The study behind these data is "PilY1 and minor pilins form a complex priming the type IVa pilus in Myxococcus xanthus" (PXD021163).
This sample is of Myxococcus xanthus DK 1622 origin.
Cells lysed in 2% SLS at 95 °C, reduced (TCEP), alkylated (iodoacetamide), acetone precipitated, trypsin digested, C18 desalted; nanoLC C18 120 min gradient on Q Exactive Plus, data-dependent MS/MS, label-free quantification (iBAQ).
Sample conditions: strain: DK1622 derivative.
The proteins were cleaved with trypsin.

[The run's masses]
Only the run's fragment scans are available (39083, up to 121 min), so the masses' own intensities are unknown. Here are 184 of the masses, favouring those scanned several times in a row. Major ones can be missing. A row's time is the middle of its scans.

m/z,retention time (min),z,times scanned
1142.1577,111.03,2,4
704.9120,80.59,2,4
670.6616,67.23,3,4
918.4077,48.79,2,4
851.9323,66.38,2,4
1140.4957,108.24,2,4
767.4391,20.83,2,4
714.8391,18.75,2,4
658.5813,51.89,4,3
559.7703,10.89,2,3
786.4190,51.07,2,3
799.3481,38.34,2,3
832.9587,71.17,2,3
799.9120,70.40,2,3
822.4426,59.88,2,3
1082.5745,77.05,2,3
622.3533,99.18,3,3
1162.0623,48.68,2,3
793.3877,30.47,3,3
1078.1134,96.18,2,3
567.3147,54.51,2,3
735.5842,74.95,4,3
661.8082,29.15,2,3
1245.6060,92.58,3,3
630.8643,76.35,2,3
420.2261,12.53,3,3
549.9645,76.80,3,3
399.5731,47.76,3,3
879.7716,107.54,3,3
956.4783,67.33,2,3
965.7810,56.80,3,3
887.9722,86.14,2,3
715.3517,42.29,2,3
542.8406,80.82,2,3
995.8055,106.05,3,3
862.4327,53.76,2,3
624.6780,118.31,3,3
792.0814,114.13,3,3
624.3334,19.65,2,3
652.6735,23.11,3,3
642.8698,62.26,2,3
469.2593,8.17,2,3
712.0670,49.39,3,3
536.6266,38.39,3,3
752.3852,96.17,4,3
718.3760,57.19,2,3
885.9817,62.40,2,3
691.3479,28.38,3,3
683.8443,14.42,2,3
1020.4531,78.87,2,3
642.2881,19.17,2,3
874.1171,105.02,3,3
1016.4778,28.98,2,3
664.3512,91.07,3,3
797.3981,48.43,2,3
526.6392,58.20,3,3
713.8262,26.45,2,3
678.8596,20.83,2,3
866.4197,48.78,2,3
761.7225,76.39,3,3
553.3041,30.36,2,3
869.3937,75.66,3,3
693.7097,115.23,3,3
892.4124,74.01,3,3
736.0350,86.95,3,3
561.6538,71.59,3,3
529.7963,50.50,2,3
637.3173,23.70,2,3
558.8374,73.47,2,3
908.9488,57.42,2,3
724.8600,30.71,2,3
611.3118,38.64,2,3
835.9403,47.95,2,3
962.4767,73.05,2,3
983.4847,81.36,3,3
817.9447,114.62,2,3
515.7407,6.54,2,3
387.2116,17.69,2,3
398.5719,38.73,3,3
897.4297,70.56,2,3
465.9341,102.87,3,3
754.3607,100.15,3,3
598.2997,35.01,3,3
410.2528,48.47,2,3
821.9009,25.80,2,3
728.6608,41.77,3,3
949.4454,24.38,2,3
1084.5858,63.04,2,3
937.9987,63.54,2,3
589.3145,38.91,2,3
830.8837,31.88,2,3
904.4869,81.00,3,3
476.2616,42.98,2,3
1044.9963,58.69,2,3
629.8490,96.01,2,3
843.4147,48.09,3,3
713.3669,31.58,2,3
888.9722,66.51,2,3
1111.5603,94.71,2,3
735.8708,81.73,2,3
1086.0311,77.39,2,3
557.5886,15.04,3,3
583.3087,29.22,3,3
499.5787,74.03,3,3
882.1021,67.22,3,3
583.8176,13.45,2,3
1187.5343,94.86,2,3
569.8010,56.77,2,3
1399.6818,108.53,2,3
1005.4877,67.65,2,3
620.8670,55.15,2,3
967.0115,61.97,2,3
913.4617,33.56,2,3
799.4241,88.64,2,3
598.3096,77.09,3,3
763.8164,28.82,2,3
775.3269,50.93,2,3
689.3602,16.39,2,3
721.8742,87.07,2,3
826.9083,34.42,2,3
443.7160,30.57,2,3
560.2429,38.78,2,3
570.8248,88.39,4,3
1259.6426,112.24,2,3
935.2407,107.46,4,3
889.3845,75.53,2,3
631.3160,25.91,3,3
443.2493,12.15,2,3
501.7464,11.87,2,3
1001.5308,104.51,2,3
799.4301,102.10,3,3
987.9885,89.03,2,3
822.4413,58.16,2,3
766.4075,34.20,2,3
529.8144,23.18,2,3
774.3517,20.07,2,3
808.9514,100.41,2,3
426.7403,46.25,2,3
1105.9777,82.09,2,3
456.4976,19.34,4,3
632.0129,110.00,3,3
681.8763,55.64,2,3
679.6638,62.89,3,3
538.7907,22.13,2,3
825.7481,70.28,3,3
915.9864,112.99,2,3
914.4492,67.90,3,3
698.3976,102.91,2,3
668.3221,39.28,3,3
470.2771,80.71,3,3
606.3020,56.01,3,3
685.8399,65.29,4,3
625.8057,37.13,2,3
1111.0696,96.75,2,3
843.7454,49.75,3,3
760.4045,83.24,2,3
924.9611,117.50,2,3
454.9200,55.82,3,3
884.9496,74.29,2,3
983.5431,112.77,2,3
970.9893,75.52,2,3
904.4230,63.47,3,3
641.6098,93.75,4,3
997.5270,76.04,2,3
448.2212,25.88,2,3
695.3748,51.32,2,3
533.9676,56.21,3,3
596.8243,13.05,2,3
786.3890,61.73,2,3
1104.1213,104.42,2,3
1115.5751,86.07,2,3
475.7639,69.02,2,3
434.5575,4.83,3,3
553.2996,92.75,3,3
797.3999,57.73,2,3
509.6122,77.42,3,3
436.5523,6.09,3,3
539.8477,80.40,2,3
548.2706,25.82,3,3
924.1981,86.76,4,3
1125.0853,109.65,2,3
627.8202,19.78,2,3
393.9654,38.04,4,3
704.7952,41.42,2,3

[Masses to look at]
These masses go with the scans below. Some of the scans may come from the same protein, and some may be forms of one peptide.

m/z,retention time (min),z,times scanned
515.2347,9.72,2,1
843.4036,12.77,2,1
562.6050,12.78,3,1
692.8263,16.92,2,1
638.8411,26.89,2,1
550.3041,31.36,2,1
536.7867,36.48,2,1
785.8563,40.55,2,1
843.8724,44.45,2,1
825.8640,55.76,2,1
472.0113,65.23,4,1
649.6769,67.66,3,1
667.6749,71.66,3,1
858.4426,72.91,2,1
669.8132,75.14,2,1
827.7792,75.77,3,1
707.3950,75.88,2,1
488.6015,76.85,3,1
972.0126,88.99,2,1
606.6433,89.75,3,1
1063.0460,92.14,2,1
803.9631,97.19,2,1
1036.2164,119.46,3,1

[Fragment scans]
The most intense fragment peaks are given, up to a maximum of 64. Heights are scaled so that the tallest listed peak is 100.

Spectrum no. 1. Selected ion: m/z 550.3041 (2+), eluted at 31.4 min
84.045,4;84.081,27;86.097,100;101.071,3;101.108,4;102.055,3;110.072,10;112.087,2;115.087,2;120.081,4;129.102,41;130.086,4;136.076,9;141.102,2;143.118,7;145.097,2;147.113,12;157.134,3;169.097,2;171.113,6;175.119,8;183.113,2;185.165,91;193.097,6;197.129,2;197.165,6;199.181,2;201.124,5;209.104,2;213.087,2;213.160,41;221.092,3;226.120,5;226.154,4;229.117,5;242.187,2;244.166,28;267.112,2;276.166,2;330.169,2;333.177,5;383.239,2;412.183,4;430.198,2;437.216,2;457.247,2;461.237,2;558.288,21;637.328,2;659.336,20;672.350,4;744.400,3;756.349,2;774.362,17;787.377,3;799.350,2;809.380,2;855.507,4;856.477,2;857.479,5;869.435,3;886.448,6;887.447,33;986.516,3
Peak annotations:
| m/z | ion |
|---|---|
| 147.113 | y1 +K |
| 333.177 | y3 +GE |
| 461.237 | y4 +Q |
| 558.288 | y5 +P |
| 659.336 | y6 +T |
| 330.169 | y6++ |
| 774.362 | y7 +D |
| 887.447 | y8 +I |
| 986.516 | y9 +V |
| 213.160 | b2 +LV |
| 129.102 | y1-H2O |
| 130.086 | y1-NH3 |
| 756.349 | y7-H2O |
| 869.435 | y8-H2O |
| 185.165 | a2 |
| 201.124 | int(ID-CO) |
| 226.120 | int(PQ) |
| 229.117 | int(ID) |
| 412.183 | int(PQGE) |
| 84.045 | imm. E-H2O |
| 84.081 | imm. K-NH3 |
| 86.097 | imm. L/I |
| 101.071 | imm. Q |
| 101.108 | imm. K |
| 102.055 | imm. E |
Peptide call: LVIDTPQGEK (0.99)

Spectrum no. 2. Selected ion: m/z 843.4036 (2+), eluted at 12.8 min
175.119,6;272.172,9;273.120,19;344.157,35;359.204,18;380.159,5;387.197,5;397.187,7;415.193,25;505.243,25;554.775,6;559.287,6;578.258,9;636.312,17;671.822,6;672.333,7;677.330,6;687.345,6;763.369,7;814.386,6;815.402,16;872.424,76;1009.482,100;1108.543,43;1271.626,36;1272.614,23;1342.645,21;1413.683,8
Peak annotations:
| m/z | ion |
|---|---|
| 175.119 | y1 +R |
| 272.172 | y2 +P |
| 359.204 | y3 +S |
| 559.287 | y5 +AE |
| 687.345 | y6 +Q |
| 815.402 | y7 +Q |
| 872.424 | y8 +G |
| 1009.482 | y9 +H |
| 505.243 | y9++ |
| 1108.543 | y10 +V |
| 554.775 | y10++ |
| 1271.626 | y11 +Y |
| 636.312 | y11++ |
| 1342.645 | y12 +A |
| 671.822 | y12++ |
| 1413.683 | y13 +A |
| 273.120 | b3 +GSQ |
| 344.157 | b4 +A |
| 415.193 | b5 +A |
| 578.258 | b6 +Y |
| 677.330 | b7 +V |
| 814.386 | b8 +H |
| 397.187 | b5-H2O |
| 387.197 | a5 |
Peptide call: GSQAAYVHGQQAESPR (0.99)

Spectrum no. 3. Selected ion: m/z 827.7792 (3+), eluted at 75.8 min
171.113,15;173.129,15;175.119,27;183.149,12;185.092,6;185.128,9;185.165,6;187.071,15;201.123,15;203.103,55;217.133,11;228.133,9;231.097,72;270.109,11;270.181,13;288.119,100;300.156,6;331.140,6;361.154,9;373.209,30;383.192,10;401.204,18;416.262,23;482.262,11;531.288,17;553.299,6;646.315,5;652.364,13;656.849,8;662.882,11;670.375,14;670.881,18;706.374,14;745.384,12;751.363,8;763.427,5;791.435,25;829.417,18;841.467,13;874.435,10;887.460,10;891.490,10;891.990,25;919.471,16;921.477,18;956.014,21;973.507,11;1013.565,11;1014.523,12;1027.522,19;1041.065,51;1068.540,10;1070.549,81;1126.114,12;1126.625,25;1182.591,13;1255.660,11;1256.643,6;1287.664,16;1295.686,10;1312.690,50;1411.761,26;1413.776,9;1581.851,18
Peak annotations:
| m/z | ion |
|---|---|
| 175.119 | y1 +R |
| 416.262 | y3 +QL |
| 531.288 | y4 +D |
| 646.315 | y5 +D |
| 745.384 | y6 +V |
| 874.435 | y7 +E |
| 973.507 | y8 +V |
| 1070.549 | y9 +P |
| 1255.660 | y11 +GK |
| 1312.690 | y12 +G |
| 656.849 | y12++ |
| 706.374 | y13++ +V |
| 1581.851 | y15 +GL |
| 791.435 | y15++ |
| 891.490 | y17++ +TV |
| 956.014 | y18++ +E |
| 1041.065 | y20++ +GL |
| 1126.114 | y22++ +GI |
| 231.097 | b2 +TE |
| 288.119 | b3 +G |
| 401.204 | b4 +I |
| 1411.761 | b15 |
| 270.109 | b3-H2O |
| 383.192 | b4-H2O |
| 553.299 | b6-H2O |
| 203.103 | a2 |
| 373.209 | a4 |
| 171.113 | int(GI) |
| 173.129 | int(TV-CO) |
| 187.071 | int(EG) |
| 201.123 | int(TV) |
| 228.133 | int(GIG) |
| 270.181 | int(VGL) |
| 300.156 | int(EGI) |
| 1126.625 | y22++ iso1 |
Peptide call: TEGIGLETVGLVGGKPVEVDDQLR (0.80) / TEGLGLETVGLVGGKPVEVDDQLR (0.20)
These differ only by I and L, which have the same mass.

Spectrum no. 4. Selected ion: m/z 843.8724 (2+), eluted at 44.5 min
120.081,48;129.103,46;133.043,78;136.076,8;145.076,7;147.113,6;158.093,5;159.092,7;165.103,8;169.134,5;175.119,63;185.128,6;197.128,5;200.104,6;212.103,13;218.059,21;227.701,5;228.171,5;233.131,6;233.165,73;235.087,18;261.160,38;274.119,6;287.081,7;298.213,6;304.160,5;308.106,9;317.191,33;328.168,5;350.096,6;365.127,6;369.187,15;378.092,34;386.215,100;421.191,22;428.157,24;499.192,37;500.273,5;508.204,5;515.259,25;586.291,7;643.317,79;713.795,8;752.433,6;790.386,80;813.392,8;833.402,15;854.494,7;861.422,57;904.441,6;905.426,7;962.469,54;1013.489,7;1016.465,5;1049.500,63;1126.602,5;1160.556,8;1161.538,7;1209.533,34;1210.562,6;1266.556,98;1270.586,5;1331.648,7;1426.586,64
Peak annotations:
| m/z | ion |
|---|---|
| 175.119 | y1 +R |
| 386.215 | y3 +PN |
| 515.259 | y4 +E |
| 586.291 | y5 +A |
| 643.317 | y6 +G |
| 790.386 | y7 +F |
| 861.422 | y8 +A |
| 962.469 | y9 +T |
| 1049.500 | y10 +S |
| 1209.533 | y11 +C[+57.0215] |
| 1266.556 | y12 +G |
| 1426.586 | y13 +C[+57.0215] |
| 713.795 | y13++ |
| 261.160 | b2 +IF |
| 421.191 | b3 +C[+57.0215] |
| 158.093 | y1-NH3 |
| 369.187 | y3-NH3 |
| 233.165 | a2 |
| 212.103 | int(PN) |
| 218.059 | int(C[+57.0215]G) |
| 308.106 | int(FC[+57.0215]) |
| 365.127 | int(FC[+57.0215]G) |
| 378.092 | int(C[+57.0215]GC[+57.0215]) |
| 120.081 | imm. F |
| 133.043 | imm. C(cam) |
Peptide call: IFC[+57.0215]GC[+57.0215]STAFGAEPNR (0.99)

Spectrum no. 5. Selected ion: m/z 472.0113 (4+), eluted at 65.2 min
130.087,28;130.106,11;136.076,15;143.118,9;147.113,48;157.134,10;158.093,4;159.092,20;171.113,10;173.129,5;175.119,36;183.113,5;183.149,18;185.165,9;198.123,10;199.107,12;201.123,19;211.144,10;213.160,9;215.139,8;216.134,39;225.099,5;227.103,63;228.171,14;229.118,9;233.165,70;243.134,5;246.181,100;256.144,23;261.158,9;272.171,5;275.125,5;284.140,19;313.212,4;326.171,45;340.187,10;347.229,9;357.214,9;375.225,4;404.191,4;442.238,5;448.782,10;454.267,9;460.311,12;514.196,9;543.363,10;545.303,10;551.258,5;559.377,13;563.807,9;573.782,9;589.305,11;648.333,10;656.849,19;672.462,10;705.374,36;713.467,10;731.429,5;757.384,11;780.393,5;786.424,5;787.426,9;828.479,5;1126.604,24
Peak annotations:
| m/z | ion |
|---|---|
| 147.113 | y1 +K |
| 246.181 | y2 +V |
| 347.229 | y3 +T |
| 460.311 | y4 +L |
| 559.377 | y5 +V |
| 672.462 | y6 +L |
| 448.782 | y8++ +SH |
| 1126.604 | y10 +N[+0.9840]D |
| 563.807 | y10++ |
| 656.849 | y11++ +W |
| 705.374 | y12++ +P |
| 261.158 | b2 +FI |
| 130.087 | y1-NH3 |
| 228.171 | y2-H2O |
| 648.333 | y11-NH3++ |
| 233.165 | a2 |
| 173.129 | int(IS-CO) |
| 183.113 | int(IS-H2O) |
| 185.165 | int(LV-CO) |
| 198.123 | int(SK-H2O) |
| 201.123 | int(IS) |
| 213.160 | int(LV) |
| 215.139 | int(LT) |
| 216.134 | int(SK) |
| 225.099 | int(SH) |
| 256.144 | int(PW-CO) |
| 284.140 | int(PW) |
| 514.196 | int(PWN[+0.9840]D) |
| 159.092 | imm. W |
Peptide call: FISKPWN[+0.9840]DSHLVLTVK (0.95)

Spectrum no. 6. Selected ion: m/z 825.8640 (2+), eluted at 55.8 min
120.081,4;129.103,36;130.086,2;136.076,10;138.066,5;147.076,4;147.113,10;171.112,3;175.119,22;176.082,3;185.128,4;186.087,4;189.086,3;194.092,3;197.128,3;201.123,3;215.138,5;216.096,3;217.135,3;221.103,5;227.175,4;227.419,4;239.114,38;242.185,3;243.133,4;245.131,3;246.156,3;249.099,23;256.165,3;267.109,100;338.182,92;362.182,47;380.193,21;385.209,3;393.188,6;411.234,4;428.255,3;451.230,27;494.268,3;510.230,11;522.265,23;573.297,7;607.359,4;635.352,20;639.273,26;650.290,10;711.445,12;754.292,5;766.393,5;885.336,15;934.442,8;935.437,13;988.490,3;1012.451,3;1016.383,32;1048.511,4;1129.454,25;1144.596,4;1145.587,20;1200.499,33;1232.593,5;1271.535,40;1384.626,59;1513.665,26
Peak annotations:
| m/z | ion |
|---|---|
| 175.119 | y1 +R |
| 338.182 | y2 +Y |
| 510.230 | y4 +GD |
| 639.273 | y5 +E |
| 754.292 | y6 +D |
| 885.336 | y7 +M |
| 1016.383 | y8 +M |
| 1129.454 | y9 +L |
| 1200.499 | y10 +A |
| 1271.535 | y11 +A |
| 1384.626 | y12 +L |
| 1513.665 | y13 +E |
| 267.109 | b2 +HE |
| 380.193 | b3 +L |
| 451.230 | b4 +A |
| 522.265 | b5 +A |
| 635.352 | b6 +L |
| 766.393 | b7 +M |
| 1012.451 | b9 +MD |
| 249.099 | b2-H2O |
| 362.182 | b3-H2O |
| 239.114 | a2 |
| 494.268 | a5 |
| 607.359 | a6 |
| 185.128 | int(LA) |
| 215.138 | int(EL-CO) |
| 217.135 | int(LM-CO) |
| 243.133 | int(EL) |
| 245.131 | int(LM) |
| 256.165 | int(LAA) |
| 385.209 | int(ELAA) |
| 136.076 | imm. Y |
Peptide call: HELAALMMDEGDYR (0.99)

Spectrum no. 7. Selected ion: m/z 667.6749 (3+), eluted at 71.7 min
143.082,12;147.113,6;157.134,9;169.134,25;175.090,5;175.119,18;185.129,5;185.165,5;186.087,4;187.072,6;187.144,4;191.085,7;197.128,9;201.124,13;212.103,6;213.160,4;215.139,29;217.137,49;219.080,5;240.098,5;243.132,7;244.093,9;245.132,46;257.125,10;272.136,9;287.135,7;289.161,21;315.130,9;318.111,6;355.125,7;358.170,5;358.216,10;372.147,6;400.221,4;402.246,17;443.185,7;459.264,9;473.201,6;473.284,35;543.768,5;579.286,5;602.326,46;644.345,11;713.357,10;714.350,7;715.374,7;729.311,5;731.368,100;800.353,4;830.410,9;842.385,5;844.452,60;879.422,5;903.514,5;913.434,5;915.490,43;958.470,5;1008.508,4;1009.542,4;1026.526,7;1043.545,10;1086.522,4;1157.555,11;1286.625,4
Peak annotations:
| m/z | ion |
|---|---|
| 175.119 | y1 +R |
| 289.161 | y2 +N |
| 402.246 | y3 +I |
| 473.284 | y4 +A |
| 602.326 | y5 +E |
| 731.368 | y6 +E |
| 844.452 | y7 +I |
| 915.490 | y8 +A |
| 1043.545 | y9 +Q |
| 1286.625 | y11 +DQ |
| 245.132 | b2 +IM |
| 358.216 | b3 +L |
| 459.264 | b4 +T |
| 644.345 | b6 +GQ |
| 715.374 | b7 +A |
| 830.410 | b8 +D |
| 958.470 | b9 +Q |
| 1086.522 | b10 +Q |
| 1157.555 | b11 +A |
| 272.136 | y2-NH3 |
| 713.357 | y6-H2O |
| 1026.526 | y9-NH3 |
| 217.137 | a2 |
| 157.134 | int(AI-CO) |
| 185.129 | int(AI) |
| 186.087 | int(GQ) |
| 187.072 | int(AD) |
| 187.144 | int(LT-CO) |
| 197.128 | int(LT-H2O) |
| 215.139 | int(LT) |
| 243.132 | int(IE) |
| 244.093 | int(DQ) |
| 257.125 | int(QQ) |
| 287.135 | int(TGQ) |
| 315.130 | int(QAD) |
| 358.170 | int(TGQA) |
| 400.221 | int(LTGQ) |
| 443.185 | int(QADQ) |
Peptide call: IMLTGQADQQAIEEAINR (0.99)

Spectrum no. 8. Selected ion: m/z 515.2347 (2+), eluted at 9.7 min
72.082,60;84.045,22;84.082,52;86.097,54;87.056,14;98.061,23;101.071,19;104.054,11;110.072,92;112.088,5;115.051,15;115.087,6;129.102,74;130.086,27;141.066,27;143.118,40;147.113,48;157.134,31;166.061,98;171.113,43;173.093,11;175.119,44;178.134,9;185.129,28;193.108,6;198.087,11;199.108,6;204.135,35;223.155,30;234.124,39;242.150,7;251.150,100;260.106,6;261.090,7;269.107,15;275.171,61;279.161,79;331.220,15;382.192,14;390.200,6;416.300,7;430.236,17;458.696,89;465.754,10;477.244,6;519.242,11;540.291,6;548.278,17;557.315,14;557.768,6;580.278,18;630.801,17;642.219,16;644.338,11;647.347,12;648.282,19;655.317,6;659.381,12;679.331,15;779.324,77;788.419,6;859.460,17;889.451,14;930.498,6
Peak annotations:
| m/z | ion |
|---|---|
| 147.113 | y1 +K |
| 204.135 | y2 +G |
| 275.171 | y3 +A |
| 390.200 | y4 +D |
| 519.242 | y5 +E |
| 648.282 | y6 +E |
| 779.324 | y7 +M |
| 458.696 | y8++ +H |
| 251.150 | b2 +IH |
| 382.192 | b3 +M |
| 129.102 | y1-H2O |
| 130.086 | y1-NH3 |
| 223.155 | a2 |
| 84.045 | imm. E-H2O |
| 84.082 | imm. K-NH3 |
| 86.097 | imm. L/I |
| 104.054 | imm. M |
| 110.072 | imm. H |
Peptide call: IHMEEDAGK (0.90)
Probable co-eluting peptide: VAAEQDLRK, charge 2, m/z 515.29; its peaks: b2 171.113, b3 242.150, y3 416.300, y5 659.381, y7 859.460, y8 930.498

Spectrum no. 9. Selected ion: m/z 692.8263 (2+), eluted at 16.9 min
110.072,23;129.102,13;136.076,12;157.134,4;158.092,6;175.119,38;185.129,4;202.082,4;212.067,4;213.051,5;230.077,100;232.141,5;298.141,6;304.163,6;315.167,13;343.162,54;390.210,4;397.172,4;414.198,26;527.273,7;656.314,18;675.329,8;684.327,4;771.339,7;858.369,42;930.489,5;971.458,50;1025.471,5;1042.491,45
Peak annotations:
| m/z | ion |
|---|---|
| 175.119 | y1 +R |
| 390.210 | y3 +NT |
| 656.314 | y5 +EH |
| 771.339 | y6 +D |
| 971.458 | y8 +LS |
| 1042.491 | y9 +A |
| 230.077 | b2 +DN |
| 343.162 | b3 +I |
| 414.198 | b4 +A |
| 158.092 | y1-NH3 |
| 1025.471 | y9-NH3 |
| 212.067 | b2-H2O |
| 213.051 | b2-NH3 |
| 397.172 | b4-NH3 |
| 202.082 | a2 |
| 315.167 | a3 |
| 157.134 | int(IA-CO) |
| 185.129 | int(IA) |
| 110.072 | imm. H |
Peptide call: DNIALSDEHNTR (0.99)

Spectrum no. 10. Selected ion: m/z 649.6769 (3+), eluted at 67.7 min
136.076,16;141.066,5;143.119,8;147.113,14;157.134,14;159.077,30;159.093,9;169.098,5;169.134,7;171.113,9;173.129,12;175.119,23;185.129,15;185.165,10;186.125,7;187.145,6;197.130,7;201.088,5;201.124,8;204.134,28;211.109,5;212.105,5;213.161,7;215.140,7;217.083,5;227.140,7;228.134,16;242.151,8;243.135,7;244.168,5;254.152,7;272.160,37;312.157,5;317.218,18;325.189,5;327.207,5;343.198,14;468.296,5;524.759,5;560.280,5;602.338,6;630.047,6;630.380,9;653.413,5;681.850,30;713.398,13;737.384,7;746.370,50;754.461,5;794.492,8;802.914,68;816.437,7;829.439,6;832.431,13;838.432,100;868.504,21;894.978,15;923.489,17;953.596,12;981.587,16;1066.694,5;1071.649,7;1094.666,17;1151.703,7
Peak annotations:
| m/z | ion |
|---|---|
| 175.119 | y1 +R |
| 832.431 | y7 |
| 681.850 | y11++ |
| 746.370 | y12++ +E |
| 802.914 | y13++ +L |
| 838.432 | y14++ +A |
| 894.978 | y15++ +L |
| 923.489 | y16++ +G |
| 159.077 | b2 +TG |
| 272.160 | b3 +L |
| 343.198 | b4 +A |
| 141.066 | b2-H2O |
| 254.152 | b3-H2O |
| 325.189 | b4-H2O |
| 244.168 | a3 |
| 143.119 | int(GL-CO) |
| 157.134 | int(LA-CO) |
| 171.113 | int(GL) |
| 185.129 | int(LA) |
| 187.145 | int(TI-CO) |
| 197.130 | int(TI-H2O) |
| 215.140 | int(TI) |
| 242.151 | int(GLA) |
| 243.135 | int(LE) |
| 468.296 | int(TIRP) |
| 159.093 | imm. W |
Peptide call: TGLALEC[+57.0215]TIRPTSVWSR (0.99)
Probable co-eluting peptide: GRLNVLTNILGK, charge 2, m/z 649.40; its peaks: y1 147.113, y2 204.134, y3 317.218, b6 653.413, b7 754.461, b8 868.504, b9 981.587, b10 1094.666

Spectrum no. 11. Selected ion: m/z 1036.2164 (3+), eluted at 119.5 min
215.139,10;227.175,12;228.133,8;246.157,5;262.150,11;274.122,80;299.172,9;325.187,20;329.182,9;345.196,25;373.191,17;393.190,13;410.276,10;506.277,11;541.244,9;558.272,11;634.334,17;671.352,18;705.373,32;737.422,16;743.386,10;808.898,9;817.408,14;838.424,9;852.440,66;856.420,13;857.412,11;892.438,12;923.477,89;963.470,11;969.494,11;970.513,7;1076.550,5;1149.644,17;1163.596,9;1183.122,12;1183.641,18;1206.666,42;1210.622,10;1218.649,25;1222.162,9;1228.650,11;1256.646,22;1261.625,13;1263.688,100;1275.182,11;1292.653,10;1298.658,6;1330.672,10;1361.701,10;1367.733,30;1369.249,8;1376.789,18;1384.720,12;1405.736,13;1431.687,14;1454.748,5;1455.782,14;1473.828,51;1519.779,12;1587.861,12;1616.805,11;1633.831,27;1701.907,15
Peak annotations:
| m/z | ion |
|---|---|
| 262.150 | y2 +SR |
| 393.190 | y3 +M |
| 506.277 | y4 +L |
| 634.334 | y5 +Q |
| 705.373 | y6 +A |
| 852.440 | y7 +F |
| 923.477 | y8 +A |
| 1149.644 | y10 +IL |
| 1206.666 | y11 +G |
| 1263.688 | y12 +G |
| 1376.789 | y13 +L |
| 1473.828 | y14 +P |
| 737.422 | y14++ |
| 1587.861 | y15 +N |
| 1701.907 | y16 +N |
| 1183.122 | y23++ |
| 1218.649 | y24++ +A |
| 1275.182 | y25++ +L |
| 1367.733 | y27++ +GQ |
| 274.122 | b3 +MAA |
| 373.191 | b4 +V |
| 558.272 | b6 +GQ |
| 671.352 | b7 +L |
| 856.420 | b10 +AGG |
| 1163.596 | b13 +VAH |
| 1292.653 | b14 +E |
| 1405.736 | b15 +I |
| 1519.779 | b16 +N |
| 1633.831 | b17 +N |
| 817.408 | b17++ |
| 541.244 | b6-NH3 |
| 838.424 | b10-H2O |
| 1616.805 | b17-NH3 |
| 808.898 | b17-NH3++ |
| 857.412 | b18-NH3++ |
| 1228.650 | b26-NH3++ |
| 345.196 | a4 |
| 227.175 | int(IL) |
| 228.133 | int(IN) |
| 299.172 | int(GQL) |
| 325.187 | int(NPL) |
Peptide call: MAAVGQLAGGVAHEINNPLGGILAFAQLMSR (0.99)

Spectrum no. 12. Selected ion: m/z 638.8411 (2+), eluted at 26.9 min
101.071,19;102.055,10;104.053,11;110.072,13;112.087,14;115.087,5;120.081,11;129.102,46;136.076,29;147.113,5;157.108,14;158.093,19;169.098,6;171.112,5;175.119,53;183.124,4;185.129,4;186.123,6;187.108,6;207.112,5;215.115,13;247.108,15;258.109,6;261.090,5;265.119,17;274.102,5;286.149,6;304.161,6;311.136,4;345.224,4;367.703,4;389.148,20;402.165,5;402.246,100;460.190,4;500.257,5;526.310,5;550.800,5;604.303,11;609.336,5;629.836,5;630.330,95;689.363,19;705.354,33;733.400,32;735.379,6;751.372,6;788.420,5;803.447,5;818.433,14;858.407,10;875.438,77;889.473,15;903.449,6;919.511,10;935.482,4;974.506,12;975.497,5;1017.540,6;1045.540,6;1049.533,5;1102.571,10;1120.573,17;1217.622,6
Peak annotations:
| m/z | ion |
|---|---|
| 175.119 | y1 +R |
| 402.246 | y4 +VAG |
| 751.372 | y7 +YAD |
| 1049.533 | y10 +NLA |
| 1120.573 | y11 +A |
| 526.310 | b5 |
| 875.438 | b8 +YAD |
| 974.506 | b9 +V |
| 1045.540 | b10 +A |
| 1102.571 | b11 +G |
| 157.108 | y1-H2O |
| 158.093 | y1-NH3 |
| 215.115 | y2-NH3 |
| 286.149 | y3-NH3 |
| 858.407 | b8-NH3 |
| 1017.540 | a10 |
| 629.836 | prec-H2O++ |
| 630.330 | prec-NH3++ |
| 171.112 | int(VA) |
| 185.129 | int(LA) |
| 112.087 | imm. R-NH3 |
| 136.076 | imm. Y |
Peptide call: RANLAYADVAGR (0.99)
Probable co-eluting peptide: MEQALTSGDVAR, charge 2, m/z 639.31; its peaks: b2 261.090, y3 345.224, b3 389.148, y6 604.303, y7 705.354, y8 818.433, y9 889.473

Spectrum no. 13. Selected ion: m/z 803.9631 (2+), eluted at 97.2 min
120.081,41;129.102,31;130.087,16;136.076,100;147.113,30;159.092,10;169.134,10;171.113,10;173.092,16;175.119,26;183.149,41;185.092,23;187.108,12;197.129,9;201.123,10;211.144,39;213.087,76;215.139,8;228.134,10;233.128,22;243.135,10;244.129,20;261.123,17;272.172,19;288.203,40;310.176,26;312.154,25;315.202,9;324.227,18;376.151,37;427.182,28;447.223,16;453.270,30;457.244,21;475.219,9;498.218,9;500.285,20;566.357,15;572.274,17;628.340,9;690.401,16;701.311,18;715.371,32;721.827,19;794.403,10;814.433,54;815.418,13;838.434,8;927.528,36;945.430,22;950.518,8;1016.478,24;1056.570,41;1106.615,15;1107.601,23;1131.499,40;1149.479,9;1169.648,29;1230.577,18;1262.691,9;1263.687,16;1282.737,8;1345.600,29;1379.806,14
Peak annotations:
| m/z | ion |
|---|---|
| 175.119 | y1 +R |
| 288.203 | y2 +L |
| 500.285 | y4 +PD |
| 628.340 | y5 +Q |
| 715.371 | y6 +S |
| 814.433 | y7 +V |
| 927.528 | y8 +I |
| 1056.570 | y9 +E |
| 1169.648 | y10 +L |
| 1282.737 | y11 +L |
| 1379.806 | y12 +P |
| 690.401 | y12++ |
| 228.134 | b3 +AGV |
| 324.227 | int(PLL) |
| 453.270 | int(PLLE) |
| 566.357 | int(PLLEI) |
Peptide call: AGVPLLEIVSQPDLR (0.99)
Probable co-eluting peptide: YPDVDAMLEDFYK, charge 2, m/z 803.36; its peaks: y1 147.113, b2 261.123, y2 310.176, b3 376.151, y3 457.244, b4 475.219, y4 572.274, y5 701.311, y8 1016.478, y9 1131.499, b10 1149.479, y10 1230.577, y11 1345.600

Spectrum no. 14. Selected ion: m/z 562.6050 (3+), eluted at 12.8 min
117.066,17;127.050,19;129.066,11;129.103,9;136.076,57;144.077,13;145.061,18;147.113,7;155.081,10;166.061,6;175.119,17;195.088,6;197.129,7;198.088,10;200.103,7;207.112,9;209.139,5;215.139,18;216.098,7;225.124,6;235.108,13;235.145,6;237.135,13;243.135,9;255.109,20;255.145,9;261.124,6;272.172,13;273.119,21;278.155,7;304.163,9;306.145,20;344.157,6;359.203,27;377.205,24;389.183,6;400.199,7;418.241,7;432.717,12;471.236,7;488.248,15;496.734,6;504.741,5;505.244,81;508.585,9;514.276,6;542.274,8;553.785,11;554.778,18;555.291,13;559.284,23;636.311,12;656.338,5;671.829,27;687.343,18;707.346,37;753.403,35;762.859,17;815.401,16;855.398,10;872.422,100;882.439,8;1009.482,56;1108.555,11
The same neutral mass as scan 2, in a different charge state and at about the same time. The peaks in common include scan 2's y7, y8, y9, y9++, y10, y10++, y11++ and y12++.
Peak annotations:
| m/z | ion |
|---|---|
| 175.119 | y1 +R |
| 272.172 | y2 +P |
| 359.203 | y3 +S |
| 488.248 | y4 +E |
| 559.284 | y5 +A |
| 687.343 | y6 +Q |
| 815.401 | y7 +Q |
| 872.422 | y8 +G |
| 1009.482 | y9 +H |
| 505.244 | y9++ |
| 1108.555 | y10 +V |
| 554.778 | y10++ |
| 636.311 | y11++ +Y |
| 671.829 | y12++ +A |
| 707.346 | y13++ +A |
| 145.061 | b2 +GS |
| 273.119 | b3 +Q |
| 344.157 | b4 +A |
| 255.145 | y2-NH3 |
| 855.398 | y8-NH3 |
| 496.734 | y9-NH3++ |
| 762.859 | y14-NH3++ |
| 127.050 | b2-H2O |
| 255.109 | b3-H2O |
| 117.066 | a2 |
| 195.088 | int(HG) |
| 198.088 | int(SQ-H2O) |
| 200.103 | int(QA) |
| 207.112 | int(AY-CO) |
| 209.139 | int(VH-CO) |
| 216.098 | int(SQ) |
| 235.108 | int(AY) |
| 237.135 | int(VH) |
| 306.145 | int(AAY) |
| 400.199 | int(YVH) |
| 471.236 | int(AYVH) |
| 136.076 | imm. Y |
Peptide call: GSQAAYVHGQQAESPR (0.99)

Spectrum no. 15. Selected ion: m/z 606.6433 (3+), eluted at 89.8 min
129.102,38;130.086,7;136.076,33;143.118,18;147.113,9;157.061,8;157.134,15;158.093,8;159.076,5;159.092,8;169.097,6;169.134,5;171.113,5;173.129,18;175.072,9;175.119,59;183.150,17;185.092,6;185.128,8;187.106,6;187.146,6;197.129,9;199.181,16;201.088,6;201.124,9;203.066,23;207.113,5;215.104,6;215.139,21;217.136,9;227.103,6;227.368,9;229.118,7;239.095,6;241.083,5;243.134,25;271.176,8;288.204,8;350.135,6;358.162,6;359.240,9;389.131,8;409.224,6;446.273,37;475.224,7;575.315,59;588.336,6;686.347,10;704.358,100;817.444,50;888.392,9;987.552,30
Peak annotations:
| m/z | ion |
|---|---|
| 175.119 | y1 +R |
| 288.204 | y2 +L |
| 359.240 | y3 +A |
| 446.273 | y4 +S |
| 575.315 | y5 +E |
| 704.358 | y6 +E |
| 817.444 | y7 +I |
| 409.224 | y7++ |
| 987.552 | y9 +GL |
| 203.066 | b2 +SD |
| 389.131 | b4 +AD |
| 888.392 | b9 |
| 158.093 | y1-NH3 |
| 271.176 | y2-NH3 |
| 686.347 | y6-H2O |
| 175.072 | a2 |
| 143.118 | int(LG-CO) |
| 157.134 | int(AL-CO) |
| 159.076 | int(SA) |
| 171.113 | int(LG) |
| 173.129 | int(SL-CO) |
| 185.128 | int(AL) |
| 201.124 | int(SL) |
| 215.139 | int(LE-CO) |
| 229.118 | int(DL) |
| 243.134 | int(LE) |
| 358.162 | int(DLE) |
Peptide call: SDADLESLGLIEESALR (0.99)

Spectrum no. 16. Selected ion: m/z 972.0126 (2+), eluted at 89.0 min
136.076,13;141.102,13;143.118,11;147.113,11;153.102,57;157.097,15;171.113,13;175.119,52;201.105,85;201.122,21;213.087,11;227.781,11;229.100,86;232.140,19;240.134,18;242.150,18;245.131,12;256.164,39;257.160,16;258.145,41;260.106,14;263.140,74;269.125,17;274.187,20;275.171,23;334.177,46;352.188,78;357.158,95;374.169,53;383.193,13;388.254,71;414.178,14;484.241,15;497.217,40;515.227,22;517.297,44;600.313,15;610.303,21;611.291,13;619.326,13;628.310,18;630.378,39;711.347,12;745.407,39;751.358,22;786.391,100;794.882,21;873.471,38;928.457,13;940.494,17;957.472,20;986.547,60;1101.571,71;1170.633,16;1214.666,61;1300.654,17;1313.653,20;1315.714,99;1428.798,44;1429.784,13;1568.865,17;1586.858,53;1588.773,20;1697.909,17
Peak annotations: no assignments
Peptide call: no confident match

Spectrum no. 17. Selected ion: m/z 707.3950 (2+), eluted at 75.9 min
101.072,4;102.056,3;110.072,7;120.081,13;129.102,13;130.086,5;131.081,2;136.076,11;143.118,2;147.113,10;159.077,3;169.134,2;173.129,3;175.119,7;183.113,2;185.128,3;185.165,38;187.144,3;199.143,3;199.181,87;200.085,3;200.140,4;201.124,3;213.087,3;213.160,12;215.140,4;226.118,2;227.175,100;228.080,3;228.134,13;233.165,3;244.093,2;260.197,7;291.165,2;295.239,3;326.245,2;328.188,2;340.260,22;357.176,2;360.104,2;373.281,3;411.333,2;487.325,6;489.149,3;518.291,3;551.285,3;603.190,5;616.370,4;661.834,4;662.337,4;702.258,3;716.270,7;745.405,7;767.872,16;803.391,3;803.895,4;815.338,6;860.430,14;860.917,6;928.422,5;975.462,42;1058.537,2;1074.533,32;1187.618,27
Peak annotations:
| m/z | ion |
|---|---|
| 147.113 | y1 +K |
| 260.197 | y2 +L |
| 373.281 | y3 +I |
| 487.325 | y4 +N |
| 616.370 | y5 +E |
| 745.405 | y6 +E |
| 860.430 | y7 +D |
| 975.462 | y8 +D |
| 1074.533 | y9 +V |
| 1187.618 | y10 +L |
| 227.175 | b2 +LL |
| 340.260 | b3 +L |
| 129.102 | y1-H2O |
| 130.086 | y1-NH3 |
| 199.181 | a2 |
| 185.165 | int(LV-CO) |
| 200.140 | int(NI-CO) |
| 213.160 | int(LV) |
| 228.134 | int(NI) |
| 244.093 | int(EN) |
| 326.245 | int(LLV) |
| 328.188 | int(LVD) |
| 357.176 | int(ENI) |
| 360.104 | int(DDE) |
| 489.149 | int(DDEE) |
| 102.056 | imm. E |
Peptide call: LLLVDDEENILK (0.99)

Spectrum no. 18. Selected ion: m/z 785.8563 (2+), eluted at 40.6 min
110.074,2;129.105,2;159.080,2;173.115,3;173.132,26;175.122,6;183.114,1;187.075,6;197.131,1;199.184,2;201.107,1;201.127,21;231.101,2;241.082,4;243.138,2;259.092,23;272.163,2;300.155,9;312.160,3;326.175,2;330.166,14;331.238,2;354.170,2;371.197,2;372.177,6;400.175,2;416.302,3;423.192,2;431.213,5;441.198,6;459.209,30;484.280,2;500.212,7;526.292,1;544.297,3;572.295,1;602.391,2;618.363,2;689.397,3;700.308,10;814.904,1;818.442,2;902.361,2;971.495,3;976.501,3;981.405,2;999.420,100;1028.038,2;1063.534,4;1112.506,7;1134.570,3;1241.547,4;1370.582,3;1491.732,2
Peak annotations:
| m/z | ion |
|---|---|
| 175.122 | y1 +R |
| 700.308 | y5 |
| 902.361 | y7 +SD |
| 999.420 | y8 +P |
| 500.212 | y8++ |
| 1112.506 | y9 +I |
| 1241.547 | y10 +E |
| 1370.582 | y11 +E |
| 201.127 | b2 +SI |
| 330.166 | b3 +E |
| 459.209 | b4 +E |
| 572.295 | b5 +I |
| 981.405 | y8-H2O |
| 183.114 | b2-H2O |
| 312.160 | b3-H2O |
| 441.198 | b4-H2O |
| 173.132 | a2 |
| 431.213 | a4 |
| 544.297 | a5 |
| 241.082 | int(EE-H2O) |
| 259.092 | int(EE) |
| 372.177 | int(IEE) |
Peptide call: SIEEIPSDTTC[+57.0215]YR (0.99)

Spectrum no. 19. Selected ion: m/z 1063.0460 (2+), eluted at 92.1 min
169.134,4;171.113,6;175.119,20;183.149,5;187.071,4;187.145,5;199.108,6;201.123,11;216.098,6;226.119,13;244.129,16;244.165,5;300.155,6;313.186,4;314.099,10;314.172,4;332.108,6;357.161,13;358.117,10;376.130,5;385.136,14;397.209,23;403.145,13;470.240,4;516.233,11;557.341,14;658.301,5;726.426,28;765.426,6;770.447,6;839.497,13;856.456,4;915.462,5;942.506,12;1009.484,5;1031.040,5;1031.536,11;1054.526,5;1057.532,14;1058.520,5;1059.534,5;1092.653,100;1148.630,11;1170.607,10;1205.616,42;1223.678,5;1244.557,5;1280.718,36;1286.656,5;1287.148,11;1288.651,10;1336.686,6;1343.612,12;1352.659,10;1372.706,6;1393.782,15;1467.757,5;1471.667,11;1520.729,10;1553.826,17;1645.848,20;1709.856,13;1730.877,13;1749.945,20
Peak annotations:
| m/z | ion |
|---|---|
| 175.119 | y1 +R |
| 726.426 | y6 |
| 839.497 | y7 +L |
| 1092.653 | y10 +PGV |
| 1223.678 | y11 +M |
| 1280.718 | y12 +G |
| 1393.782 | y13 +L |
| 1553.826 | y14 +C[+57.0215] |
| 1749.945 | y16 +PV |
| 216.098 | b2 +NT |
| 376.130 | b3 +C[+57.0215] |
| 358.117 | b3-H2O |
| 1054.526 | prec-NH3++ |
| 357.161 | int(C[+57.0215]PV) |
| 470.240 | int(PVC[+57.0215]L) |
| 658.301 | int(PVC[+57.0215]LGM) |
Peptide call: NTC[+57.0215]PVC[+57.0215]LGMPGVLPVLNQR (0.90)

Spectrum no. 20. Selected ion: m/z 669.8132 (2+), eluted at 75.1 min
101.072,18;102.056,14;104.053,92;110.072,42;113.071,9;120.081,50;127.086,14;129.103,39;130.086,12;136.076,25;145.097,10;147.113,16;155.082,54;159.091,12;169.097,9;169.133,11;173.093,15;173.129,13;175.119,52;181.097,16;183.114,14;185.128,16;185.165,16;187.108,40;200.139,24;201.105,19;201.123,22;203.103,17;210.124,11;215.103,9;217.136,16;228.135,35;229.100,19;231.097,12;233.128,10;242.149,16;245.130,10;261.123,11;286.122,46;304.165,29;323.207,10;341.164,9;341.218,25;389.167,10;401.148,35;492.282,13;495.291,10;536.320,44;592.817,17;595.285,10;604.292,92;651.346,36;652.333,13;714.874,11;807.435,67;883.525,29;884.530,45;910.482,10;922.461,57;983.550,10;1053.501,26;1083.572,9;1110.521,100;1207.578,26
Peak annotations:
| m/z | ion |
|---|---|
| 175.119 | y1 +R |
| 536.320 | y4 +FLT |
| 651.346 | y5 +D |
| 807.435 | y7 +GV |
| 922.461 | y8 +N[+0.9840] |
| 1053.501 | y9 +M |
| 1110.521 | y10 +G |
| 1207.578 | y11 +P |
| 604.292 | y11++ |
| 229.100 | b2 +MP |
| 286.122 | b3 +G |
| 595.285 | y11-H2O++ |
| 201.105 | a2 |
| 127.086 | int(PG-CO) |
| 155.082 | int(PG) |
| 187.108 | int(VD-CO) |
| 215.103 | int(VD) |
| 401.148 | int(PGMN[+0.9840]) |
| 104.053 | imm. M |
| 120.081 | imm. F |
Peptide call: MPGMN[+0.9840]GVDFLTR (0.99)

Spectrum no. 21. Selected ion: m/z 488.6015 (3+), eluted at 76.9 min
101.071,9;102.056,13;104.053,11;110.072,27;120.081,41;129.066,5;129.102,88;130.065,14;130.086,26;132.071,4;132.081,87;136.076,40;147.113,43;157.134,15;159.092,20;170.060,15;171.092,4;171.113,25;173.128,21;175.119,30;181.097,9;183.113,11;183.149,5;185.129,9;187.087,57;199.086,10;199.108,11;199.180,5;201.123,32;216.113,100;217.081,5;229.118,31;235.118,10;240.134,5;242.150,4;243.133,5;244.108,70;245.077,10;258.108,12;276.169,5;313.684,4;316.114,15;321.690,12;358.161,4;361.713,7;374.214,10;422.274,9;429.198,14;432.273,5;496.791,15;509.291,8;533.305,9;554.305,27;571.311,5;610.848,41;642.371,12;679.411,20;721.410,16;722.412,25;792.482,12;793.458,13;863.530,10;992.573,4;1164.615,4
Peak annotations:
| m/z | ion |
|---|---|
| 147.113 | y1 +K |
| 422.274 | y3 +FK |
| 679.411 | y5 +KE |
| 863.530 | y7 +AI |
| 432.273 | y7++ |
| 992.573 | y8 +E |
| 496.791 | y8++ |
| 554.305 | y9++ +D |
| 610.848 | y10++ +L |
| 244.108 | b2 +GW |
| 129.102 | y1-H2O |
| 130.086 | y1-NH3 |
| 533.305 | y4-H2O |
| 216.113 | a2 |
| 316.114 | int(DEA) |
| 358.161 | int(LDE) |
| 429.198 | int(LDEA) |
| 102.056 | imm. E |
| 120.081 | imm. F |
| 159.092 | imm. W |
Peptide call: GWLDEAIKEFKK (0.99)

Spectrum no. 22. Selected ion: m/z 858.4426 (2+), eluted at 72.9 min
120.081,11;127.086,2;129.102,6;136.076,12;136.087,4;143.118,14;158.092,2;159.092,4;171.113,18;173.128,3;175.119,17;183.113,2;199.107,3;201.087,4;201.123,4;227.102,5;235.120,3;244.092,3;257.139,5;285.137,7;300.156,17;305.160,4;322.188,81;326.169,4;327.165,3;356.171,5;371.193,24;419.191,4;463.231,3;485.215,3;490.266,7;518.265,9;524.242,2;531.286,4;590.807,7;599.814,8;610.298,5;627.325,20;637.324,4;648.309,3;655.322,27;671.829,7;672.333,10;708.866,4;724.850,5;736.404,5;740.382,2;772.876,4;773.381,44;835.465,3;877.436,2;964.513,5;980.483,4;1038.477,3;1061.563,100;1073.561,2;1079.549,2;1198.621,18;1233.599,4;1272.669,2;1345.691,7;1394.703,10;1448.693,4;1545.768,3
Peak annotations:
| m/z | ion |
|---|---|
| 175.119 | y1 +R |
| 322.188 | y2 +F |
| 524.242 | y4 +SD |
| 637.324 | y5 +I |
| 736.404 | y6 +V |
| 835.465 | y7 +V |
| 964.513 | y8 +E |
| 1061.563 | y9 +P |
| 531.286 | y9++ |
| 1198.621 | y10 +H |
| 599.814 | y10++ |
| 1345.691 | y11 +F |
| 708.866 | y12++ +A |
| 1545.768 | y13 +E |
| 773.381 | y13++ |
| 171.113 | b2 +AV |
| 300.156 | b3 +E |
| 371.193 | b4 +A |
| 518.265 | b5 +F |
| 655.322 | b6 +H |
| 980.483 | b9 +PEV |
| 1079.549 | b10 +V |
| 1394.703 | b13 +ISD |
| 158.092 | y1-NH3 |
| 305.160 | y2-NH3 |
| 590.807 | y10-H2O++ |
| 143.118 | a2 |
| 490.266 | a5 |
| 627.325 | a6 |
| 173.128 | int(IS-CO) |
| 183.113 | int(IS-H2O) |
| 199.107 | int(PE-CO) |
| 201.087 | int(EA) |
| 201.123 | int(IS) |
| 227.102 | int(PE) |
| 235.120 | int(HP) |
| 257.139 | int(FH-CO) |
| 285.137 | int(FH) |
| 326.169 | int(PEV) |
| 356.171 | int(AFH) |
| 463.231 | int(HPEV) |
| 485.215 | int(EAFH) |
| 120.081 | imm. F |
Peptide call: AVEAFHPEVVISDFR (0.99)

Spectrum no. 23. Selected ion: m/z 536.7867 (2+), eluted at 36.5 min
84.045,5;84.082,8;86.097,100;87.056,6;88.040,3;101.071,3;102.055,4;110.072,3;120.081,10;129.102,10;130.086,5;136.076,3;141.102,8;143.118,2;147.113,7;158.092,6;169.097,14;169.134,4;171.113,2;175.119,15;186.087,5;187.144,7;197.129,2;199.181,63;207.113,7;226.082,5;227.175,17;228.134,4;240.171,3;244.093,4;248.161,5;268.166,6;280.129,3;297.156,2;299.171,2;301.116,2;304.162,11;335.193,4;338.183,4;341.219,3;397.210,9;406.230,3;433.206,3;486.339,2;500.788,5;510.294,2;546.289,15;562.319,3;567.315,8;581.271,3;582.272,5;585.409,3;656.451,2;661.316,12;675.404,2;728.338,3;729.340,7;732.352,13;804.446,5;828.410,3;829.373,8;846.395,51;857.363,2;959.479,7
Peak annotations:
| m/z | ion |
|---|---|
| 175.119 | y1 +R |
| 304.162 | y2 +E |
| 433.206 | y3 +E |
| 546.289 | y4 +L |
| 661.316 | y5 +D |
| 732.352 | y6 +A |
| 846.395 | y7 +N |
| 959.479 | y8 +L |
| 227.175 | b2 +LL |
| 341.219 | b3 +N |
| 158.092 | y1-NH3 |
| 829.373 | y7-NH3 |
| 199.181 | a2 |
| 186.087 | int(NA) |
| 228.134 | int(LN) |
| 299.171 | int(LNA) |
| 301.116 | int(NAD) |
| 84.045 | imm. E-H2O |
| 86.097 | imm. L/I |
| 87.056 | imm. N |
| 88.040 | imm. D |
| 102.055 | imm. E |
Peptide call: LLNADLEER (0.99)

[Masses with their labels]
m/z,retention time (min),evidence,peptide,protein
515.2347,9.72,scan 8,IHMEEDAGK,gatB
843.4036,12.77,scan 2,GSQAAYVHGQQAESPR,hsfB
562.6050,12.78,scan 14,GSQAAYVHGQQAESPR,hsfB
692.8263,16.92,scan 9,DNIALSDEHNTR,Tetratricopeptide repeat protein (Q1D2R2)
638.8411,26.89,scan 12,RANLAYADVAGR,hsfB
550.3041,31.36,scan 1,LVIDTPQGEK,gatB
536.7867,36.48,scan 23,LLNADLEER,hsfB
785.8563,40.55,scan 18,SIEEIPSDTTC[+57.0215]YR,hsfB
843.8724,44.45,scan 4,IFC[+57.0215]GC[+57.0215]STAFGAEPNR,gatB
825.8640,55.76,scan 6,HELAALMMDEGDYR,Tetratricopeptide repeat protein (Q1D2R2)
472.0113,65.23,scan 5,FISKPWN[+0.9840]DSHLVLTVK,hsfB
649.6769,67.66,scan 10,TGLALEC[+57.0215]TIRPTSVWSR,gatB
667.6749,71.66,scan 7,IMLTGQADQQAIEEAINR,hsfB
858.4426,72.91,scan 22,AVEAFHPEVVISDFR,hsfB
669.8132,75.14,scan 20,MPGMN[+0.9840]GVDFLTR,hsfB
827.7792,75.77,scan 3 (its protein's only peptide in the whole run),TEGIGLETVGLVGGKPVEVDDQLR (I or L uncertain),"Mercuric reductase, truncated (Q1DFL4) (rests on one peptide)"
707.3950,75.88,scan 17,LLLVDDEENILK,hsfB
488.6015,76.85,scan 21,GWLDEAIKEFKK,Tetratricopeptide repeat protein (Q1D2R2)
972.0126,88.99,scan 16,unassigned,-
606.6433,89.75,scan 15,SDADLESLGLIEESALR,hsfB
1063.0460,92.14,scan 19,NTC[+57.0215]PVC[+57.0215]LGMPGVLPVLNQR,gatB
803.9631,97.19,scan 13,AGVPLLEIVSQPDLR,gatB
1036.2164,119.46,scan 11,MAAVGQLAGGVAHEINNPLGGILAFAQLMSR,hsfB

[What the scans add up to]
- Scans 1, 4, 8, 10, 13 and 19: 6 peptides of Aspartyl/glutamyl-tRNA(Asn/Gln) amidotransferase subunit B (gatB, Q1DCA2). These scans cover residues 24-57, 65-81, 108-117, 124-132 and 149-163 of its 479 residues.
- Scans 2, 5, 7, 11, 12, 14, 15, 17, 18, 20, 22 and 23: 11 peptides of histidine kinase (hsfB, Q1D1F8). These scans cover residues 2-17, 20-31, 56-82, 93-110, 116-131, 159-167, 205-229, 300-330 and 335-351 of its 527 residues.
- Scans 6, 9 and 21: 3 peptides of Tetratricopeptide repeat protein (MXAN_4904, Q1D2R2). These scans cover residues 6-17, 25-36 and 150-163 of its 271 residues.